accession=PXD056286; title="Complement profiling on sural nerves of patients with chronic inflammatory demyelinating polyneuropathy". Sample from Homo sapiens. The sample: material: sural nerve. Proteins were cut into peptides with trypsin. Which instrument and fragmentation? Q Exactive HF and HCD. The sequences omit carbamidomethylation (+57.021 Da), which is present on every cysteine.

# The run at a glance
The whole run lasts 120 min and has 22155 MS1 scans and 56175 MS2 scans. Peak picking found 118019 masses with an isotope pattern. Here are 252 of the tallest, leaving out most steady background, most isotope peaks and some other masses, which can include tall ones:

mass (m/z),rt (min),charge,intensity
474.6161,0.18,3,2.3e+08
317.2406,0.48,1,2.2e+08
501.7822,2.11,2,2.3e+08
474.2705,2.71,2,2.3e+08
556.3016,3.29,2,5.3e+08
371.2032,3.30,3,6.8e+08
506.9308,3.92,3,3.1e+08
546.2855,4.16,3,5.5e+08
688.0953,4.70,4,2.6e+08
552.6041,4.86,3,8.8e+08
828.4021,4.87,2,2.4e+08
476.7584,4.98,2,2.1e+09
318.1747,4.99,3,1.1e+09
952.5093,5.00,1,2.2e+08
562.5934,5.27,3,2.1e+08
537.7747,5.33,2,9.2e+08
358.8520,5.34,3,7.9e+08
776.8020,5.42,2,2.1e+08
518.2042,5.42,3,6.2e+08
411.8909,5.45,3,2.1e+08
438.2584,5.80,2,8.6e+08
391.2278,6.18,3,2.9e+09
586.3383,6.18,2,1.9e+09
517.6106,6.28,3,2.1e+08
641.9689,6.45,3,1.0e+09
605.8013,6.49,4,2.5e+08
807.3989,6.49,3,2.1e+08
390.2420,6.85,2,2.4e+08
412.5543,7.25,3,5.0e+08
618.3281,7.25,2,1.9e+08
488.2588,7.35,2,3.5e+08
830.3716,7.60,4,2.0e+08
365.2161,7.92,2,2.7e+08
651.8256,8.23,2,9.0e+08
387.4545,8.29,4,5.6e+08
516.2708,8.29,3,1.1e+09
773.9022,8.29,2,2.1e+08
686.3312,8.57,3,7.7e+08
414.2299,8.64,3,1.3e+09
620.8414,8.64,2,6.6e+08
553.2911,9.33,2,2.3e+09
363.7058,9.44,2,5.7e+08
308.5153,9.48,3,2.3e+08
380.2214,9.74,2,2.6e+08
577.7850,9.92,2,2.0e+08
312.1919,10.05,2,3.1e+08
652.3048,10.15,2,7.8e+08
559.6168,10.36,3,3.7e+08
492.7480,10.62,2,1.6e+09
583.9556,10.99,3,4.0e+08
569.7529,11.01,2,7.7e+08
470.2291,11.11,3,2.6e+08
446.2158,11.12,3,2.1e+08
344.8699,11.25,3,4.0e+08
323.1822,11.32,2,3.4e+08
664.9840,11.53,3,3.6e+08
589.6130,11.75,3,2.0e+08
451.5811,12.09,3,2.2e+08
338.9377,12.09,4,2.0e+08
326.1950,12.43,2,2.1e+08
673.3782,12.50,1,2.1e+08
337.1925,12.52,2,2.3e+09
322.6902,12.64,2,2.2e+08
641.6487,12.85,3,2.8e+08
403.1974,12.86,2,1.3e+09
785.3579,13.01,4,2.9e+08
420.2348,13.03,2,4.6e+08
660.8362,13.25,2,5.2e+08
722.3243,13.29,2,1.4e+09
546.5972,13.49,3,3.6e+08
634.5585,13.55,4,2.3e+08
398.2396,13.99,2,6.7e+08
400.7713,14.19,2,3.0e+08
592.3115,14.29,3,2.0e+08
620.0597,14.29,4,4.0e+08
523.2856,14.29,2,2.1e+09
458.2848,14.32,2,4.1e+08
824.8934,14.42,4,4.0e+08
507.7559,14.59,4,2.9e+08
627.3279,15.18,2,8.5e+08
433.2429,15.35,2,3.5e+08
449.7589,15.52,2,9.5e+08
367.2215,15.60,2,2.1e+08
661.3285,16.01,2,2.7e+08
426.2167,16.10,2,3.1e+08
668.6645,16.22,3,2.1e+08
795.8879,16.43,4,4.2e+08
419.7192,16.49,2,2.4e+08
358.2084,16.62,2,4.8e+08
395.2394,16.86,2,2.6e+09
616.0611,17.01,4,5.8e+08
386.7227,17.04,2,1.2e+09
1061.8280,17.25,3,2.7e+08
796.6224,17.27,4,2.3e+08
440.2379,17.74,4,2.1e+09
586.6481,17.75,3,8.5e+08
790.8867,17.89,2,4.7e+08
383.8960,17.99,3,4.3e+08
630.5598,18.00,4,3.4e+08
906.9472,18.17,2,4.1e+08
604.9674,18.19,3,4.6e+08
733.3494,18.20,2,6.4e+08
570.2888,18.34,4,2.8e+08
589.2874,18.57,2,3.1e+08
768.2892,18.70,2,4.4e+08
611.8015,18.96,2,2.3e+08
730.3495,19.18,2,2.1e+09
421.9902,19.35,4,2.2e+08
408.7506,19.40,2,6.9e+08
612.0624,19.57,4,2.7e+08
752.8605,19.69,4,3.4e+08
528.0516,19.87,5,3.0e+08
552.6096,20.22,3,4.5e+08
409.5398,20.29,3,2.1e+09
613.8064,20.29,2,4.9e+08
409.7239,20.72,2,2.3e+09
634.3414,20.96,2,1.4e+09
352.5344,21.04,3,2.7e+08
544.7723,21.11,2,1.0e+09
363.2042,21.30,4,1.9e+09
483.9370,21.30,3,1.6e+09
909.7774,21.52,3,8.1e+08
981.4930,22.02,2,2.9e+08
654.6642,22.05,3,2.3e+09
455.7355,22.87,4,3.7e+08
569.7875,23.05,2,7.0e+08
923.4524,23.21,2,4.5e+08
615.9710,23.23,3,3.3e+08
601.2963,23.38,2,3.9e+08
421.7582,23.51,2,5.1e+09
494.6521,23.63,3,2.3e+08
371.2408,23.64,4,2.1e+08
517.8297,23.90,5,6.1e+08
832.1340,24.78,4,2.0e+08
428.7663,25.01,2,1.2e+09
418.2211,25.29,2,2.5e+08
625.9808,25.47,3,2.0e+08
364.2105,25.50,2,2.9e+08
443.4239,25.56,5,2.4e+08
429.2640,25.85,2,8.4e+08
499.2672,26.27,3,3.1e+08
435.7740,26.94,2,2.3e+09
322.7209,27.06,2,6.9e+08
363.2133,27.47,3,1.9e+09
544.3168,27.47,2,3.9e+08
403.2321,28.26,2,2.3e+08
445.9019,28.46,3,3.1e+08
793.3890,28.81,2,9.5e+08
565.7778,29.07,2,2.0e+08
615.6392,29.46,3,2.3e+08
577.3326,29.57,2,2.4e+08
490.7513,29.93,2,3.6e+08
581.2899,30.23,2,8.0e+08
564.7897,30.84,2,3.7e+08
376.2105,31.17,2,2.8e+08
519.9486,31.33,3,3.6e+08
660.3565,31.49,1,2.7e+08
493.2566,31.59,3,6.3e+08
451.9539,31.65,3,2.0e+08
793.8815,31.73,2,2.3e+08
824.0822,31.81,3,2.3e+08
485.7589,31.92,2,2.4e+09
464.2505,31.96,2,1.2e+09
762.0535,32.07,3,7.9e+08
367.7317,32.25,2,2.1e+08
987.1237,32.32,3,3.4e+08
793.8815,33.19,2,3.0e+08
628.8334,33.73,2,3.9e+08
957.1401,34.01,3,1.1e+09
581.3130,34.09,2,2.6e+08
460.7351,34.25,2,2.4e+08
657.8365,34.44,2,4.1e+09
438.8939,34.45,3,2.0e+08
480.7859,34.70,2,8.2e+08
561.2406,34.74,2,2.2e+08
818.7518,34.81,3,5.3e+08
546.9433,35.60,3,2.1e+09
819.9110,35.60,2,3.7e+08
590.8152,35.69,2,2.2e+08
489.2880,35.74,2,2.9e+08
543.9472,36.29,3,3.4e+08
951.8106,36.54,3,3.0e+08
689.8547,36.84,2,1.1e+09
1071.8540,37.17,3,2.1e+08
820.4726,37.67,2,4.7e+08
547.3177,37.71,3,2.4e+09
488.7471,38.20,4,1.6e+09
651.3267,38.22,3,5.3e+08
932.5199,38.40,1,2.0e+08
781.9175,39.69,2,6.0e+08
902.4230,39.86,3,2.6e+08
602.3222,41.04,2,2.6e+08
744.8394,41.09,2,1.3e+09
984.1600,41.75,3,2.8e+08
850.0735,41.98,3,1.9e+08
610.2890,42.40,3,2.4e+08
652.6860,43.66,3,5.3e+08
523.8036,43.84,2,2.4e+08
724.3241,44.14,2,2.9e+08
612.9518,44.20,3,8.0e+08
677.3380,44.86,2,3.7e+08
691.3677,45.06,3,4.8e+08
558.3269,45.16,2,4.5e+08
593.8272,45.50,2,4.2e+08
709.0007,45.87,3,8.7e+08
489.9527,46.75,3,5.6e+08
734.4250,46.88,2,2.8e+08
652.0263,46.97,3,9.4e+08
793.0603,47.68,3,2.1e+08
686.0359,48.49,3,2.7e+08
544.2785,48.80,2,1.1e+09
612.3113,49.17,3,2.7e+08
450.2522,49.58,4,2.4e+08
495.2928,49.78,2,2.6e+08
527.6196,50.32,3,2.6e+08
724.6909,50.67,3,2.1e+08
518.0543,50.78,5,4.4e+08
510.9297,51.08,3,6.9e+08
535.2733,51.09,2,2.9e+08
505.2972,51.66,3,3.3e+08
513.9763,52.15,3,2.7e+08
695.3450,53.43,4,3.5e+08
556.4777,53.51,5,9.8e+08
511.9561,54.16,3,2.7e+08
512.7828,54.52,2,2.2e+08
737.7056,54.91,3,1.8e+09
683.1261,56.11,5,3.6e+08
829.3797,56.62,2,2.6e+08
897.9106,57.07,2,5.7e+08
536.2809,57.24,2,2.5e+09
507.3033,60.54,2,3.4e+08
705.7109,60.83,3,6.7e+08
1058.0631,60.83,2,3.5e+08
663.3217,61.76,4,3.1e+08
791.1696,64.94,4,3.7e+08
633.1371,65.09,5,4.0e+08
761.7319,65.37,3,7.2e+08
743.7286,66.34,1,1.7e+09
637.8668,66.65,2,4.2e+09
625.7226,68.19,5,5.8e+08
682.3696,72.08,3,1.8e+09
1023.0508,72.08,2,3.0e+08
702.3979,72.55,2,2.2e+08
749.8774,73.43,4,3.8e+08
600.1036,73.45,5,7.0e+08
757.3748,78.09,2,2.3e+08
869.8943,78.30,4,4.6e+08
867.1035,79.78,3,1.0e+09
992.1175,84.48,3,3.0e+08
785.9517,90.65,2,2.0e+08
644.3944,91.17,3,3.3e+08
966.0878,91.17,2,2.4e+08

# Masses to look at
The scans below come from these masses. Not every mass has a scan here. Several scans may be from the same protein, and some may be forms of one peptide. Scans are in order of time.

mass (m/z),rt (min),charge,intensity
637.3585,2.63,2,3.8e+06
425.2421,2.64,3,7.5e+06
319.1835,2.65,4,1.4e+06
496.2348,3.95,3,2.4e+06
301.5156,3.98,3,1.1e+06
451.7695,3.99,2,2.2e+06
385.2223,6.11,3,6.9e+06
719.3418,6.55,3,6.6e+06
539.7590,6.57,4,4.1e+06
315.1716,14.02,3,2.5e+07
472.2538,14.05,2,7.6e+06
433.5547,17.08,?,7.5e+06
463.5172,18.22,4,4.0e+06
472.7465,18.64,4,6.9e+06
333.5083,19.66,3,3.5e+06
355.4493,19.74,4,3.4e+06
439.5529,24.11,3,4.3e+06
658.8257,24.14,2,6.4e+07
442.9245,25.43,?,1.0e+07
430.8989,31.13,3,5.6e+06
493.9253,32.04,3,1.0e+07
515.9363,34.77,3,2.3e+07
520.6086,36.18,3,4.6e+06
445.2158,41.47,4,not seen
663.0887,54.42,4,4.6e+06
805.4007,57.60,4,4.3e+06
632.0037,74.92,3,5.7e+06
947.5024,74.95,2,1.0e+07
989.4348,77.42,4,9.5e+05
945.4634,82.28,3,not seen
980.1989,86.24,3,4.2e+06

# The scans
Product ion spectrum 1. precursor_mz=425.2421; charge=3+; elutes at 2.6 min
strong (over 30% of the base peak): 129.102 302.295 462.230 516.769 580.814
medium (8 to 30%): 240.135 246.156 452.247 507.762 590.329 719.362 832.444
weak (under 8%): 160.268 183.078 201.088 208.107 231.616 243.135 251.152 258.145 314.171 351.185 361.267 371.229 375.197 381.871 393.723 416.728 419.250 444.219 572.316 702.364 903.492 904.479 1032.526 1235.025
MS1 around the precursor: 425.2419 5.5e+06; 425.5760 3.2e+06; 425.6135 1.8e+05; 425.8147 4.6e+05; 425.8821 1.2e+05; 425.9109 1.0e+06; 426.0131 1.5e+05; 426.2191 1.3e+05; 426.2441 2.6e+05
Assignment: LKEALEKSEAR
Confidence in the match: 99%
From: Myosin-7 (MYH7, P12883)
Ion assignments: y2 at 246.156, y3 at 375.197, y4 at 462.230, y4²⁺ at 231.616, y5 at 590.329, y6 at 719.362, y7 at 832.444, y7²⁺ at 416.728, y8 at 903.492, y8²⁺ at 452.247, y9 at 1032.526, y9²⁺ at 516.769, y10²⁺ at 580.814, b3 at 371.229, y4-H2O at 444.219, y5-H2O at 572.316, y6-H2O²⁺ at 351.185, y9-H2O²⁺ at 507.762, int(EA-H2O) at 183.078, int(EA) at 201.088, int(KE-H2O) at 240.135, int(LE) at 243.135, int(KE) at 258.145, int(EAL) at 314.171

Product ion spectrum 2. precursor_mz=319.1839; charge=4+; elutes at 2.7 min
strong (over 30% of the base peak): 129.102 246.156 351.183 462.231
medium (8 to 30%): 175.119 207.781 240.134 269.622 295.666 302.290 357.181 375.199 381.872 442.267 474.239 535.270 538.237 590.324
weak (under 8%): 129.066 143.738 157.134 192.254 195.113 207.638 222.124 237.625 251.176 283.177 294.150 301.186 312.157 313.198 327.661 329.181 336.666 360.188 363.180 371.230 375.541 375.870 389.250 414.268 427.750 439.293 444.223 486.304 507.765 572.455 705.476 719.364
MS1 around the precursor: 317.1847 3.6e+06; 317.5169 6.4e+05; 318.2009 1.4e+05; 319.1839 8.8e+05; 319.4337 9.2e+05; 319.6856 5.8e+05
Same neutral mass as scan 1, at another charge and at about the same time. Recurring here: that scan's b3, y2, y3, y4, y5 and y6.
Assignment: LKEALEKSEAR
Confidence in the match: 99%
From: Myosin-7 (MYH7, P12883)
Ion assignments: y1 at 175.119, y2 at 246.156, y3 at 375.199, y4 at 462.231, y5 at 590.324, y5²⁺ at 295.666, y6 at 719.364, y6²⁺ at 360.188, b3 at 371.230, b4 at 442.267, y4-H2O at 444.223, y6-H2O²⁺ at 351.183, y9-H2O²⁺ at 507.765, a4 at 414.268, int(KEA) at 329.181

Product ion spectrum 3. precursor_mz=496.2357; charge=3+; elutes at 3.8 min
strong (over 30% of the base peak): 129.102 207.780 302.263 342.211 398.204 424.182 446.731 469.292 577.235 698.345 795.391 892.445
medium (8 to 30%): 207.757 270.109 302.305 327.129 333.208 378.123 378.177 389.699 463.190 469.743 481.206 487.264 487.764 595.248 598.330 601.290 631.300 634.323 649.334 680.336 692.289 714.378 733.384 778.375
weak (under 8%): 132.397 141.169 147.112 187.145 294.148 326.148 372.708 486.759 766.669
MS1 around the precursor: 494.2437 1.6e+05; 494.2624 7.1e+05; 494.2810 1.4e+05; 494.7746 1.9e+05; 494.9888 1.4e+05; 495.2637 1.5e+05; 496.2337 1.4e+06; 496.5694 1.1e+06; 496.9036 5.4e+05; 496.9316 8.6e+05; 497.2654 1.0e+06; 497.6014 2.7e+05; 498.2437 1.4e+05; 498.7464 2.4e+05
Assignment: GGGPGPGDPPPSETHK
Confidence in the match: 90%
From: Ras-related protein R-Ras (RRAS, P10301)
Ion assignments: y1 at 147.112, y5 at 601.290, y6 at 698.345, y7 at 795.391, y7²⁺ at 398.204, y8 at 892.445, y8²⁺ at 446.731, b5 at 326.148, b8 at 595.248, b9 at 692.289, y1-H2O at 129.102, y6-H2O at 680.336, y7-NH3 at 778.375, b8-H2O at 577.235, int(PGD) at 270.109, int(GPGD) at 327.129, int(PGPGD) at 424.182

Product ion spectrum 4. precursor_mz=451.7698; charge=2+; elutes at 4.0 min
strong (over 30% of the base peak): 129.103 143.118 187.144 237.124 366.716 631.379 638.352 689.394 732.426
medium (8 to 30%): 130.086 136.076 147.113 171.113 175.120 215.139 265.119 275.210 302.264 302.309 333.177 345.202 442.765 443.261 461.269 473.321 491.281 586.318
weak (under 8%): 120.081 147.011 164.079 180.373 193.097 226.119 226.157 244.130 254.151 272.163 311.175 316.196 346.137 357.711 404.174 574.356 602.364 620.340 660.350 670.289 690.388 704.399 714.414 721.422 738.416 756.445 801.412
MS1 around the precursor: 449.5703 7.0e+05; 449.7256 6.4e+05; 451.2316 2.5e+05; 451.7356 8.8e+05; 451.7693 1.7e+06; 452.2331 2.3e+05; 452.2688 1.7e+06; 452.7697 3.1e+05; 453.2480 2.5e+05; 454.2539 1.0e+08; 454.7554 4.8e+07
Assignment: GLTGIKGEK
Confidence in the match: 99%
From: Collagen alpha-1(XIV) chain (COL14A1, Q05707)
Ion assignments: y1 at 147.113, y3 at 333.177, y4 at 461.269, y5 at 574.356, y6 at 631.379, y6²⁺ at 316.196, y7 at 732.426, y7²⁺ at 366.716, b2 at 171.113, b3 at 272.163, y1-H2O at 129.103, y1-NH3 at 130.086, y7-H2O at 714.414, y7-H2O²⁺ at 357.711, b3-H2O at 254.151, b4-H2O at 311.175, b8-H2O at 738.416, a2 at 143.118, p-H2O²⁺ at 442.765, p-NH3²⁺ at 443.261, int(LT-CO) at 187.144, int(LT) at 215.139

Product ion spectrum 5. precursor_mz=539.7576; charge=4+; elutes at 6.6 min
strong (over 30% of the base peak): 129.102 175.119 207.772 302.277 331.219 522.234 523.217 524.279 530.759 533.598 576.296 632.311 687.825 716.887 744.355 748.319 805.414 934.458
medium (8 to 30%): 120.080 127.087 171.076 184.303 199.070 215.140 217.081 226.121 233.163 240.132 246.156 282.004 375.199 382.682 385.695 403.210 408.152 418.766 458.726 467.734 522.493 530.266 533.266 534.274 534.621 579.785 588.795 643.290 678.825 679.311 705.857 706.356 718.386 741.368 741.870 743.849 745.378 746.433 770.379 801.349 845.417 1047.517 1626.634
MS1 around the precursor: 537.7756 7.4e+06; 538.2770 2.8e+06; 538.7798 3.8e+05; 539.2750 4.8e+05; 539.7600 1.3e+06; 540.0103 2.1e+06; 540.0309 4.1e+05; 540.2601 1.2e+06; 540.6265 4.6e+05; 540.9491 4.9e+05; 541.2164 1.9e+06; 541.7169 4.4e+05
Assignment: QKYEESQSELESSQKEAR
Confidence in the match: 99%
From: Myosin-7 (MYH7, P12883) (or a close relative)
Ion assignments: y1 at 175.119, y2 at 246.156, y3 at 375.199, y6 at 718.386, y6³⁺ at 240.132, y7 at 805.414, y7²⁺ at 403.210, y8 at 934.458, y8²⁺ at 467.734, y9²⁺ at 524.279, y10²⁺ at 588.795, y11²⁺ at 632.311, y8-H2O²⁺ at 458.726, y10-H2O²⁺ at 579.785, y12-NH3²⁺ at 687.825, b2-H2O²⁺ at 120.080, b6-NH3 at 748.319

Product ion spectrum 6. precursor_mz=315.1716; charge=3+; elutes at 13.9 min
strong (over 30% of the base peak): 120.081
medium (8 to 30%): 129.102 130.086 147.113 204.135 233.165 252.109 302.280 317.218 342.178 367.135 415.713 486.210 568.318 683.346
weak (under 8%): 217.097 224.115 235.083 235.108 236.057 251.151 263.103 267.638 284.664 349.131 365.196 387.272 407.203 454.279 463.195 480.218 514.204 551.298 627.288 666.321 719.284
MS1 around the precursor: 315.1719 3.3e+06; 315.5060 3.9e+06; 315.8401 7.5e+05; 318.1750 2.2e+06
Assignment: LFDNHLGK
Confidence in the match: 99%
From: Myosin-7 (MYH7, P12883)
Ion assignments: y1 at 147.113, y2 at 204.135, y3 at 317.218, y4 at 454.279, y5 at 568.318, y5²⁺ at 284.664, y6 at 683.346, y6²⁺ at 342.178, y7²⁺ at 415.713, b5 at 627.288, y1-H2O at 129.102, y1-NH3 at 130.086, y5-NH3 at 551.298, y6-NH3 at 666.321, y7-NH3²⁺ at 407.203, a2 at 233.165, int(NH-CO) at 224.115, int(FD-CO) at 235.108, int(HL) at 251.151, int(NH) at 252.109, int(FD) at 263.103, int(NHL) at 365.196, int(DNH) at 367.135, int(DNHL) at 480.218, int(FDNH) at 514.204, imm(F) at 120.081

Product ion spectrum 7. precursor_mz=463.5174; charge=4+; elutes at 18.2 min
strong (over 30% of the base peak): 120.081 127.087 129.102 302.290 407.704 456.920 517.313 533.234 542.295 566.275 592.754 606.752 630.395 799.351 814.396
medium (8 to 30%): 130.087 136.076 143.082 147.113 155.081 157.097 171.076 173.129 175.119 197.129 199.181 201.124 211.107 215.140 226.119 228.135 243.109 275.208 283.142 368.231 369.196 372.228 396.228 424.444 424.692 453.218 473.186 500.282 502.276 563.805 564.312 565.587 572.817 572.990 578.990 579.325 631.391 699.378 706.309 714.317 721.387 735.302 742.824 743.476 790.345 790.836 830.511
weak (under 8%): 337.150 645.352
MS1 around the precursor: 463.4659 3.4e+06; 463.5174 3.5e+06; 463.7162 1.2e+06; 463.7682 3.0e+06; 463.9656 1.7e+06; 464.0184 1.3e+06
Assignment: VQLLHSQNTSLINQKK
Confidence in the match: 99%
From: Myosin-7 (MYH7, P12883) (or a close relative)
Ion assignments: y1 at 147.113, y2 at 275.208, y4 at 517.313, y5 at 630.395, y6 at 743.476, y7 at 830.511, y12²⁺ at 699.378, b2 at 228.135, y1-H2O at 129.102, y1-NH3 at 130.087, y4-NH3 at 500.282, b2-NH3 at 211.107

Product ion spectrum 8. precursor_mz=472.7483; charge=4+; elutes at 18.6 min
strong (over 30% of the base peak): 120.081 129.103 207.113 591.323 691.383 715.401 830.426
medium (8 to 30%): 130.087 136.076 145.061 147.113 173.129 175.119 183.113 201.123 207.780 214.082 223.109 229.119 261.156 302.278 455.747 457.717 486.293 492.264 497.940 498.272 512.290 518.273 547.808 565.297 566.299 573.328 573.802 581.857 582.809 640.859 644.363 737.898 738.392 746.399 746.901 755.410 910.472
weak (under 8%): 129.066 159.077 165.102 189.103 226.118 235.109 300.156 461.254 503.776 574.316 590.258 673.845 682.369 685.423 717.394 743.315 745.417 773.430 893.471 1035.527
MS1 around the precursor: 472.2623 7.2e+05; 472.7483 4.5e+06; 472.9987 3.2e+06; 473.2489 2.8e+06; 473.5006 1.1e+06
Assignment: GSSFQTVSALHRENLNK
Confidence in the match: 99%
From: Myosin-7 (MYH7, P12883) (or a close relative)
Ion assignments: y1 at 147.113, y2 at 261.156, y6 at 773.430, y7²⁺ at 455.747, y8²⁺ at 512.290, y9²⁺ at 547.808, y10²⁺ at 591.323, y11²⁺ at 640.859, y12²⁺ at 691.383, y12³⁺ at 461.254, y13²⁺ at 755.410, b2 at 145.061, y1-H2O at 129.103, y1-NH3 at 130.087, y8-NH3²⁺ at 503.776, y10-NH3²⁺ at 582.809, y13-H2O²⁺ at 746.399, y13-NH3²⁺ at 746.901, b3-H2O at 214.082, b6-H2O at 590.258, int(SA) at 159.077, int(TV-CO) at 173.129, int(TV-H2O) at 183.113, int(TV) at 201.123, int(SF-CO) at 207.113, int(SF) at 235.109, imm(F) at 120.081
Probably co-isolated: IDAASPLEK (2+, m/z 472.26): b2 at 229.119, b3 at 300.156, y4 at 486.293, y5 at 573.328, y6 at 644.363, y7 at 715.401, y8 at 830.426

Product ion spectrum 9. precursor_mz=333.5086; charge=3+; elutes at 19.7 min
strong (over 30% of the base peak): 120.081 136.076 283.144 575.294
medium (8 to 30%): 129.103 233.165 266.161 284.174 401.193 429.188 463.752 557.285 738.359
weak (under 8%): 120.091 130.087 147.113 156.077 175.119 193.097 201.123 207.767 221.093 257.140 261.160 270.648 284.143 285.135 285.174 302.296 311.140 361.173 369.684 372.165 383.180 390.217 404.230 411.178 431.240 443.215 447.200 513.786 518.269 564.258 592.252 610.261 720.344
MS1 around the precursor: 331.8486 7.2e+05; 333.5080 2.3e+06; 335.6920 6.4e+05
Assignment: IFYGSFHK
Confidence in the match: 50%
Other candidates: LFYGSFHK (50%)
Mass alone cannot separate the I and L versions.
From: Collagen alpha-1(XIV) chain (COL14A1, Q05707) (or a close relative)
Ion assignments (top candidate): y1 at 147.113, y2 at 284.174, y3 at 431.240, y4 at 518.269, y5 at 575.294, y6 at 738.359, y6²⁺ at 369.684, y7²⁺ at 443.215, b2 at 261.160, y1-H2O at 129.103, y1-NH3 at 130.087, y2-H2O at 266.161, y5-H2O at 557.285, y6-H2O at 720.344, y6-NH3²⁺ at 361.173, a2 at 233.165, int(YG-CO) at 193.097, int(YG) at 221.093, int(FH-CO) at 257.140, int(FY-CO) at 283.144, int(FH) at 285.135, int(FY) at 311.140, int(SFH) at 372.165, int(GSFH) at 429.188, imm(F) at 120.081, imm(Y) at 136.076

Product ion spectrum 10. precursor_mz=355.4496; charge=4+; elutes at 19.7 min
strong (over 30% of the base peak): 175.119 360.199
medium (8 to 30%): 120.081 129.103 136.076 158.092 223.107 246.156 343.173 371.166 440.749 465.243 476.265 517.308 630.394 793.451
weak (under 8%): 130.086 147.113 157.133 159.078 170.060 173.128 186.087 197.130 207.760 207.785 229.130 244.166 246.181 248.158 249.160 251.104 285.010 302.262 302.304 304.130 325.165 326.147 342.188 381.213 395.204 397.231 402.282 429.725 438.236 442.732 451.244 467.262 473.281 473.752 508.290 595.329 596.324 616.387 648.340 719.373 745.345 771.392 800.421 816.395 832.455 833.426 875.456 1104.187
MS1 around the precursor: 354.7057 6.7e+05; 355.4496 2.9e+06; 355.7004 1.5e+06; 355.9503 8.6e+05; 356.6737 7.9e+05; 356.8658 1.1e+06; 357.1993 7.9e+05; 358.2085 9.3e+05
Assignment: KKDFELNALNAR
Confidence in the match: 99%
From: Myosin-7 (MYH7, P12883)
Ion assignments: y1 at 175.119, y2 at 246.156, y3 at 360.199, y4 at 473.281, b2²⁺ at 129.103, b5 at 648.340, b6²⁺ at 381.213, b7 at 875.456, b7²⁺ at 438.236, b8²⁺ at 473.752, y1-NH3 at 158.092, y2-NH3 at 229.130, y3-H2O at 342.188, y3-NH3 at 343.173, b7-NH3²⁺ at 429.725, b8-NH3²⁺ at 465.243, int(NA) at 186.087, imm(F) at 120.081
Probably co-isolated: LASYLDKVR (3+, m/z 355.54): y3 at 402.282, y4 at 517.308, y5 at 630.394, y6 at 793.451

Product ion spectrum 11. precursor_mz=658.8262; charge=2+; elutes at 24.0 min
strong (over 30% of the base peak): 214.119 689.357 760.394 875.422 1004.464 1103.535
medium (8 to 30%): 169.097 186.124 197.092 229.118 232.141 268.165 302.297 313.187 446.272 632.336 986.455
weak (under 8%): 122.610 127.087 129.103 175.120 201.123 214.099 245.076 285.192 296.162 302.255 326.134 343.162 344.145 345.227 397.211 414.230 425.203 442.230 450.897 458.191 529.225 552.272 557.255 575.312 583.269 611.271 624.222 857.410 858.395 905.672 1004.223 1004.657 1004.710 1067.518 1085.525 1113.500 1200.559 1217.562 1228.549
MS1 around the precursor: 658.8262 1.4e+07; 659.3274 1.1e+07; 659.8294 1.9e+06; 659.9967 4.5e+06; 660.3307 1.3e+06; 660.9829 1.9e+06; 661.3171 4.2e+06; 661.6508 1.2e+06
Assignment: VNVEDAGGETLGR
Confidence in the match: 99%
From: Hemoglobin subunit gamma-2 (HBG2, P69892) (or a close relative)
Ion assignments: y1 at 175.120, y2 at 232.141, y3 at 345.227, y4 at 446.272, y5 at 575.312, y6 at 632.336, y7 at 689.357, y8 at 760.394, y9 at 875.422, y10 at 1004.464, y11 at 1103.535, y11²⁺ at 552.272, y12 at 1217.562, b2 at 214.119, b3 at 313.187, b4 at 442.230, b5 at 557.255, y9-H2O at 857.410, y9-NH3 at 858.395, y10-H2O at 986.455, y12-NH3 at 1200.559, b2-NH3 at 197.092, b3-NH3 at 296.162, b4-NH3 at 425.203, b6-NH3 at 611.271, a2 at 186.124, a3 at 285.192, int(VE-CO) at 201.123, int(VE) at 229.118, int(ED) at 245.076, int(VED-H2O) at 326.134, int(NVE) at 343.162, int(VED) at 344.145, int(NVED) at 458.191

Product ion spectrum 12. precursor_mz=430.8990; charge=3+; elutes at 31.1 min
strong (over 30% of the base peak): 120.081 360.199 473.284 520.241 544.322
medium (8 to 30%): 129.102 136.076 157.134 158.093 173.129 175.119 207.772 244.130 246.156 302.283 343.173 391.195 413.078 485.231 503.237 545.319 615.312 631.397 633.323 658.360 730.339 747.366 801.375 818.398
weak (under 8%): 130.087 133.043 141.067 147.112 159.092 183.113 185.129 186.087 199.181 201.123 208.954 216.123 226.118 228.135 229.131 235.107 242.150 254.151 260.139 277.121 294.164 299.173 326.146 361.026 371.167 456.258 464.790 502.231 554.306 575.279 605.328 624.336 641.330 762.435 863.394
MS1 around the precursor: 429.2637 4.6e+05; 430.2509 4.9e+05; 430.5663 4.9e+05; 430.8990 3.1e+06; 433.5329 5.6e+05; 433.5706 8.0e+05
Relative to scan 10, this peptide measures about 128.09 Da lighter. Shared peaks include scan 10's y1, y2, y3 and y4. Shifted by that mass: scan 10's b5 to 520.241 (b4 here), b7 to 747.366 (b6 here).
Assignment: KDFELNALNAR
Confidence in the match: 99%
From: Myosin-7 (MYH7, P12883)
Ion assignments: y1 at 175.119, y2 at 246.156, y3 at 360.199, y4 at 473.284, y5 at 544.322, y6 at 658.360, b2 at 244.130, b3 at 391.195, b4 at 520.241, b5 at 633.323, b6 at 747.366, b7 at 818.398, y1-NH3 at 158.093, y2-NH3 at 229.131, y3-NH3 at 343.173, y4-NH3 at 456.258, y6-NH3 at 641.330, b2-H2O at 226.118, b4-H2O at 502.231, b5-H2O at 615.312, b6-NH3 at 730.339, b7-NH3 at 801.375, a5 at 605.328, int(AL-CO) at 157.134, int(AL) at 185.129, int(NA) at 186.087, int(LN) at 228.135, int(FE) at 277.121, int(LNA) at 299.173, imm(F) at 120.081

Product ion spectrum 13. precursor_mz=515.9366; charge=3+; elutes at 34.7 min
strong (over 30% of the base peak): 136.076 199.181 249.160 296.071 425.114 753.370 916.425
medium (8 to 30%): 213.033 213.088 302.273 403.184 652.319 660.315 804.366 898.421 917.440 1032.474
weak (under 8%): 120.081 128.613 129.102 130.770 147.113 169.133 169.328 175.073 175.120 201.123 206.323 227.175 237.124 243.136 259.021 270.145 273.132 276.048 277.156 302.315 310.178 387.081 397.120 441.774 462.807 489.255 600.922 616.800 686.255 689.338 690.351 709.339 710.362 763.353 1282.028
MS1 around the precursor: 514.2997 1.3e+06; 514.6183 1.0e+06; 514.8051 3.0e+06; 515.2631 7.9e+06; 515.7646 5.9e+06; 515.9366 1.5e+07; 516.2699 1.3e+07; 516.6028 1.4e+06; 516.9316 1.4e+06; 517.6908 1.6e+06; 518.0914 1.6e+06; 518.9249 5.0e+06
Assignment: LLSSLDIDHNQYK
Confidence in the match: 99%
From: Myosin-7 (MYH7, P12883) (or a close relative)
Ion assignments: y1 at 147.113, y2 at 310.178, y5 at 689.338, y6 at 804.366, y7 at 917.440, y8 at 1032.474, y10²⁺ at 616.800, y11²⁺ at 660.315, b2 at 227.175, y1-H2O at 129.102, a2 at 199.181, int(SSLD) at 403.184, imm(Y) at 136.076

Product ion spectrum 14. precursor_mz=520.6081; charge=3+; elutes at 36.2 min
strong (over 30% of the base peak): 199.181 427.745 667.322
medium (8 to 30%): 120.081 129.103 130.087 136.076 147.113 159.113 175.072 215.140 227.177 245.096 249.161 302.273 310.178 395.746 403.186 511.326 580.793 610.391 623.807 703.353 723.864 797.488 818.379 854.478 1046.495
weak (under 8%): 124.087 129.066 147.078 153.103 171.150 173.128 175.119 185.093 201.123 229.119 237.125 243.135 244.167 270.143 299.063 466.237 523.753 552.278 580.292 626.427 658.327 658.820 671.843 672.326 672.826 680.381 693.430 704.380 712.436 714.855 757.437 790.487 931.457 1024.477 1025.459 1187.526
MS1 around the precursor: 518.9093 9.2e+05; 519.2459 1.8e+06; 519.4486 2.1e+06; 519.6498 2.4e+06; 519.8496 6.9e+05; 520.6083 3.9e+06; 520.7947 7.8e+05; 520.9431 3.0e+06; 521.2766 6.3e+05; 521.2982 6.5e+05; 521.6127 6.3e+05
Assignment: unassigned

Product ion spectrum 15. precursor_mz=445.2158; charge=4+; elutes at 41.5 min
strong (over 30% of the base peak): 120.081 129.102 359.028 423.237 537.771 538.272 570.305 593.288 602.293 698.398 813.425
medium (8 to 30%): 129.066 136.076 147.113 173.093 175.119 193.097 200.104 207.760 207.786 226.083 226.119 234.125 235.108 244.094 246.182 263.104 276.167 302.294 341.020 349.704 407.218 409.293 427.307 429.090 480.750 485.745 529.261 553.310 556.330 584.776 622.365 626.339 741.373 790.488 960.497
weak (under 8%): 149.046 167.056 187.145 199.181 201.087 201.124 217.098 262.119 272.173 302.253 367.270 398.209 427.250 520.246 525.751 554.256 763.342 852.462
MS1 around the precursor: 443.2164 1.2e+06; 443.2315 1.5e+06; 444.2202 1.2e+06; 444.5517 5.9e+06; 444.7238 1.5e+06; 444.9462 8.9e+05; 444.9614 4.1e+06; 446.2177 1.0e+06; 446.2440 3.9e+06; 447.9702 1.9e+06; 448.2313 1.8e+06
Assignment: VCGKGAEN[Deamidated]FDKFFTR with an M+1 precursor
Confidence in the match: 50%
Other candidates: VCGKGAENFDKFFTR with an M+2 precursor (40%)
Deamidation and a 13C precursor both add about 1 Da.
From: Protein kinase C alpha type (PRKCA, P17252)
Ion assignments (top candidate): y1 at 175.119, y2 at 276.167, y3 at 423.237, y4 at 570.305, y5 at 698.398, y5²⁺ at 349.704, y6 at 813.425, y6²⁺ at 407.218, y7 at 960.497, y7²⁺ at 480.750, y8²⁺ at 538.272, y6-H2O²⁺ at 398.209, y8-H2O²⁺ at 529.261, imm(F) at 120.081

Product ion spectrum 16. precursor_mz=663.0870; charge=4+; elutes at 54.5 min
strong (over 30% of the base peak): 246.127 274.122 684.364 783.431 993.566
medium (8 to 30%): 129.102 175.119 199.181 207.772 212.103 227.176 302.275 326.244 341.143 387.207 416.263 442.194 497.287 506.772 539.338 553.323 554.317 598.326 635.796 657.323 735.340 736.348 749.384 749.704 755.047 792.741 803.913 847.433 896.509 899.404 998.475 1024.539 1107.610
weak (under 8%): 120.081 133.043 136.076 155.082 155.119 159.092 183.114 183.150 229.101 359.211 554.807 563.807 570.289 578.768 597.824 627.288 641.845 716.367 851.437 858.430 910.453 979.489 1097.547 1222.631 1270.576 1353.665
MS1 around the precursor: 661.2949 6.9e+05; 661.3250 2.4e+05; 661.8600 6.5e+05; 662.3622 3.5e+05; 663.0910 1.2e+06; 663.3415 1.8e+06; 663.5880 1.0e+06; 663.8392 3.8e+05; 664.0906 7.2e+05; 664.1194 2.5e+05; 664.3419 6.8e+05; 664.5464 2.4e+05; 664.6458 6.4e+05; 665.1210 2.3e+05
Assignment: CIIPNETKSPGVMDNPLVMHQLR
Confidence in the match: 99%
From: Myosin-7 (MYH7, P12883)
Ion assignments: y1 at 175.119, y3 at 416.263, y4 at 553.323, y5 at 684.364, y6 at 783.431, y7 at 896.509, y8 at 993.566, y8²⁺ at 497.287, y9 at 1107.610, y10 at 1222.631, y11 at 1353.665, y14²⁺ at 803.913, y15²⁺ at 847.433, y20³⁺ at 755.047, y21³⁺ at 792.741, b2 at 274.122, b3 at 387.207, a1 at 133.043, a2 at 246.127, a3 at 359.211, int(PG) at 155.082, int(II-CO) at 199.181, int(PN) at 212.103, int(II) at 227.176, int(PNE) at 341.143, int(PNET) at 442.194, int(PNETK) at 570.289, int(PNETKS) at 657.323

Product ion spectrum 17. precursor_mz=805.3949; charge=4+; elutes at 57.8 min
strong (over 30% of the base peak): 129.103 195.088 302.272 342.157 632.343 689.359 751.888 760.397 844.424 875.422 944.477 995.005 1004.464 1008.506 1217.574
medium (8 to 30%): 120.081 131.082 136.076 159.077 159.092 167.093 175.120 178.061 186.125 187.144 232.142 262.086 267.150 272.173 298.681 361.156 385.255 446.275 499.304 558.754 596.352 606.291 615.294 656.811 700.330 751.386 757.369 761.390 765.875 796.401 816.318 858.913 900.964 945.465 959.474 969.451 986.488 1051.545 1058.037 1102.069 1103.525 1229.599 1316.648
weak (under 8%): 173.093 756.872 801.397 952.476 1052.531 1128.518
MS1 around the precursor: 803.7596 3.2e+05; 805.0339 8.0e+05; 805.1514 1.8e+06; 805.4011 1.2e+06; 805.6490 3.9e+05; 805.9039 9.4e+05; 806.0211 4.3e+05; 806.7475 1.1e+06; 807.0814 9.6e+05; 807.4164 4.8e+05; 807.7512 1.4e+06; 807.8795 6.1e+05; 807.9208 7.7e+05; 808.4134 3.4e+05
Assignment: GHFTEEDKATITSLWGKVNVEDAGGETLGR with an M+1 precursor
Confidence in the match: 90%
From: Hemoglobin subunit gamma-2 (HBG2, P69892) (or a close relative)
Ion assignments: y1 at 175.120, y2 at 232.142, y4 at 446.275, y6 at 632.343, y7 at 689.359, y8 at 760.397, y9 at 875.422, y10 at 1004.464, y11 at 1103.525, y12 at 1217.574, y13 at 1316.648, y15²⁺ at 751.386, y16²⁺ at 844.424, y17²⁺ at 900.964, y18²⁺ at 944.477, y19²⁺ at 995.005, y20²⁺ at 1051.545, y21²⁺ at 1102.069, y27³⁺ at 959.474, y28³⁺ at 1008.506, b2 at 195.088, b3 at 342.157, b7 at 816.318, b10²⁺ at 558.754, b11 at 1229.599, b11²⁺ at 615.294, b14²⁺ at 765.875, b15²⁺ at 858.913, b19²⁺ at 1058.037, y19-NH3²⁺ at 986.488, b11-H2O²⁺ at 606.291, b12-H2O²⁺ at 656.811, b13-H2O²⁺ at 700.330, b14-H2O²⁺ at 756.872, b14-NH3²⁺ at 757.369, a2 at 167.093, int(AT) at 173.093, int(GK) at 186.125, imm(F) at 120.081, imm(W) at 159.092, y15²⁺ 13C at 751.888

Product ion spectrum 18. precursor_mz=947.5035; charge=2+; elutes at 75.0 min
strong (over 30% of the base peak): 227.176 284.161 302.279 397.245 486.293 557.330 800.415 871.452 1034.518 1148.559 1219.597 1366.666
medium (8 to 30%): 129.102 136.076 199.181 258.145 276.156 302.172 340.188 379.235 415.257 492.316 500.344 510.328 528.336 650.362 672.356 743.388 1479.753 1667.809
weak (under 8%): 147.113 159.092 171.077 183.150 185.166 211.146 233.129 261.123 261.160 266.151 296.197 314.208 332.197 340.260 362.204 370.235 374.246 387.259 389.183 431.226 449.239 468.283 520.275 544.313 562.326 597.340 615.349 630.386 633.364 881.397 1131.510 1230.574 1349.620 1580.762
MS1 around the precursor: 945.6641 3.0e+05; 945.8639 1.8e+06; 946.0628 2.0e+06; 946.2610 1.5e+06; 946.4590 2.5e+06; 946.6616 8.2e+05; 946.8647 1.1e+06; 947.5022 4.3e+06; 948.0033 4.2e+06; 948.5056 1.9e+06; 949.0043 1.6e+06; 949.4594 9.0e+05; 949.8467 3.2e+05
Assignment: LLSTLFANYAGADAPIEK
Confidence in the match: 99%
From: Myosin-7 (MYH7, P12883)
Ion assignments: y1 at 147.113, y2 at 276.156, y4 at 486.293, y5 at 557.330, y6 at 672.356, y7 at 743.388, y8 at 800.415, y9 at 871.452, y10 at 1034.518, y11 at 1148.559, y12 at 1219.597, y13 at 1366.666, y14 at 1479.753, b2 at 227.176, b3 at 314.208, b4 at 415.257, b5 at 528.336, y1-H2O at 129.102, y2-H2O at 258.145, y4-H2O at 468.283, b3-H2O at 296.197, b4-H2O at 397.245, b5-H2O at 510.328, a2 at 199.181, a4 at 387.259, a5 at 500.344, int(PI-CO) at 183.150, int(PI) at 211.146, int(LF) at 261.160, int(LST-H2O) at 284.161, int(LST) at 302.172, int(LFA) at 332.197, int(PIE) at 340.188, int(STLF) at 449.239, imm(Y) at 136.076

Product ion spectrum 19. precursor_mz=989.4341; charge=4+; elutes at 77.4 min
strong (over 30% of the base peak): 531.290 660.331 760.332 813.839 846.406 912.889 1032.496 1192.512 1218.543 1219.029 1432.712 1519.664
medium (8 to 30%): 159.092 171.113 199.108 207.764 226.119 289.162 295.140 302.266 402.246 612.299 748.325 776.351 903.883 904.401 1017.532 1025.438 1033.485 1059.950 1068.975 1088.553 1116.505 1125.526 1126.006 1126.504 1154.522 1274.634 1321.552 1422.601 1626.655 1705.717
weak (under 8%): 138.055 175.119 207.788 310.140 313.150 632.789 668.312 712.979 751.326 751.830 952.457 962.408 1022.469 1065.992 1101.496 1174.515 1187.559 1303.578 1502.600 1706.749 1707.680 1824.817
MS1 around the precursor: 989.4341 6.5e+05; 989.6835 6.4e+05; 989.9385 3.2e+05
Assignment: KEGSDRQWNYACMPTPQSLGEPTECWWEEINR
Confidence in the match: 99%
From: Dermatopontin (DPT, Q07507)
Ion assignments: y1 at 175.119, y2 at 289.162, y3 at 402.246, y4 at 531.290, y5 at 660.331, y6 at 846.406, y7 at 1032.496, y8 at 1192.512, y9 at 1321.552, y10 at 1422.601, y11 at 1519.664, y11²⁺ at 760.332, y13 at 1705.717, y17²⁺ at 1065.992, y18²⁺ at 1116.505, b9 at 1101.496, b10²⁺ at 632.789, b11²⁺ at 668.312, b12²⁺ at 748.325, b13 at 1626.655, b13²⁺ at 813.839, b15²⁺ at 912.889, b17²⁺ at 1025.438, b18²⁺ at 1068.975, b18³⁺ at 712.979, b19²⁺ at 1125.526, b21²⁺ at 1218.543, y8-H2O at 1174.515, y9-H2O at 1303.578, y11-H2O²⁺ at 751.326, y11-NH3²⁺ at 751.830, b15-H2O²⁺ at 903.883, b18-H2O²⁺ at 1059.950, b30-H2O²⁺ at 1824.817, int(LG) at 171.113, int(PT) at 199.108, int(PQ) at 226.119, int(PQS-H2O) at 295.140, int(PQS) at 313.150, int(PQSLGE) at 612.299, imm(W) at 159.092

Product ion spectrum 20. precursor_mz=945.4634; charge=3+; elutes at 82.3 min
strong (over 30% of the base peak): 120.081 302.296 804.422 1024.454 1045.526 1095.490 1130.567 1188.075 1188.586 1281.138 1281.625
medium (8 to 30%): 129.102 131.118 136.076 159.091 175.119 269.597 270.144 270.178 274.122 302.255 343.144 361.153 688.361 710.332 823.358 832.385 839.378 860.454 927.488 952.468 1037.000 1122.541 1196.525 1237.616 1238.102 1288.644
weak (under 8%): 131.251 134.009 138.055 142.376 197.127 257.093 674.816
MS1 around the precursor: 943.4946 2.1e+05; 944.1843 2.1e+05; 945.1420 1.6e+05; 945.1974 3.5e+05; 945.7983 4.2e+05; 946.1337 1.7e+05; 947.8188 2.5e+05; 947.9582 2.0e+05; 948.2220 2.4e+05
Assignment: ICSVDGIPARLDILDTAGQEEFGAMR
Confidence in the match: 90%
From: Ras-related protein R-Ras (RRAS, P10301)
Ion assignments: y1 at 175.119, y6 at 710.332, y7 at 839.378, y9 at 1024.454, y10 at 1095.490, y11 at 1196.525, y19²⁺ at 1045.526, y21²⁺ at 1130.567, y22²⁺ at 1188.075, y23²⁺ at 1237.616, y24²⁺ at 1281.138, b2 at 274.122, b3 at 361.153, y17-H2O²⁺ at 952.468, y19-NH3²⁺ at 1037.000, b3-H2O at 343.144, imm(F) at 120.081, y22²⁺ 13C at 1188.586

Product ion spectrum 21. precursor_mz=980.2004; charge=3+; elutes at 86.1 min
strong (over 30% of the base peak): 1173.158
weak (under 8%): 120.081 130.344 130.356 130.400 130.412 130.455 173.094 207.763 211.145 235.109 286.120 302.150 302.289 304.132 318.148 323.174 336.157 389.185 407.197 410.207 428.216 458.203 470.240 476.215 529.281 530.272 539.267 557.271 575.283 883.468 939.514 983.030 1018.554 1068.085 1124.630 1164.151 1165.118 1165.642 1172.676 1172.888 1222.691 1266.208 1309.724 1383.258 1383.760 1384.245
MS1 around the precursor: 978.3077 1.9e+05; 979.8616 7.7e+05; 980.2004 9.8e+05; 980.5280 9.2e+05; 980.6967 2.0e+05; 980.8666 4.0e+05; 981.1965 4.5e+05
Assignment: no confident match

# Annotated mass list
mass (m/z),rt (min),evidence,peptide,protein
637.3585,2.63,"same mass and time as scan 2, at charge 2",LKEALEKSEAR,MYH7
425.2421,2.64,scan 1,LKEALEKSEAR,MYH7
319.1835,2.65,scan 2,LKEALEKSEAR,MYH7
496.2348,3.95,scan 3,GGGPGPGDPPPSETHK,RRAS
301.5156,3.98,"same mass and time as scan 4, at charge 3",GLTGIKGEK,COL14A1
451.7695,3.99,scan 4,GLTGIKGEK,COL14A1
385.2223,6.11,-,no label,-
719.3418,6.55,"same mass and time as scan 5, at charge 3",QKYEESQSELESSQKEAR,MYH7 (or a close relative)
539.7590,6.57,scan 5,QKYEESQSELESSQKEAR,MYH7 (or a close relative)
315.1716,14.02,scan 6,LFDNHLGK,MYH7
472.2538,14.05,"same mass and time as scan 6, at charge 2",LFDNHLGK,MYH7
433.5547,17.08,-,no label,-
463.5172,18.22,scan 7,VQLLHSQNTSLINQKK,MYH7 (or a close relative)
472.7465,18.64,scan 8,GSSFQTVSALHRENLNK,MYH7 (or a close relative)
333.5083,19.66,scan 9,IFYGSFHK (I or L uncertain),COL14A1 (or a close relative)
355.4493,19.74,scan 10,KKDFELNALNAR,MYH7
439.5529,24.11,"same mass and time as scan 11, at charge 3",VNVEDAGGETLGR,HBG2 (or a close relative)
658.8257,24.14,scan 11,VNVEDAGGETLGR,HBG2 (or a close relative)
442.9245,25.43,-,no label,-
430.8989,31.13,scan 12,KDFELNALNAR,MYH7
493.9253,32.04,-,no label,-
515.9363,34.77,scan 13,LLSSLDIDHNQYK,MYH7 (or a close relative)
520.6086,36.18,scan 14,no label,-
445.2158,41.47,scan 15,VCGKGAEN[Deamidated]FDKFFTR with an M+1 precursor (uncertain),PRKCA
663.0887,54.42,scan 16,CIIPNETKSPGVMDNPLVMHQLR,MYH7
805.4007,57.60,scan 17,GHFTEEDKATITSLWGKVNVEDAGGETLGR with an M+1 precursor,HBG2 (or a close relative)
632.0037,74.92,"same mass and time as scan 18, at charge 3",LLSTLFANYAGADAPIEK,MYH7
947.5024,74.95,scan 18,LLSTLFANYAGADAPIEK,MYH7
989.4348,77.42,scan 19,KEGSDRQWNYACMPTPQSLGEPTECWWEEINR,DPT
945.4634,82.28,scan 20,ICSVDGIPARLDILDTAGQEEFGAMR,RRAS
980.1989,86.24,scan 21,no label,-

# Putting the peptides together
- Scans 1, 2, 5, 6, 7, 8, 10, 12, 13, 16 and 18: 10 peptides of Myosin-7 (MYH7, P12883). These scans cover residues 552-559, 616-633, 641-657, 672-694, 745-757, 859-869, 1082-1093, 1458-1475 and 1713-1728 of its 1935 residues. 4 of the peptides could also come from a close relative.
- Scans 3 and 20: 2 peptides of Ras-related protein R-Ras (RRAS, P10301). These scans cover residues 16-31 and 69-94 of its 218 residues.
- Scans 4 and 9: 2 peptides of Collagen alpha-1(XIV) chain (COL14A1, Q05707). These scans cover residues 1352-1359 and 1693-1701 of its 1796 residues. 1 of the peptides could also come from a close relative.
- Scans 11 and 17: 2 peptides of Hemoglobin subunit gamma-2 (HBG2, P69892). These scans cover residues 2-31 of its 147 residues. Each could also come from a close relative.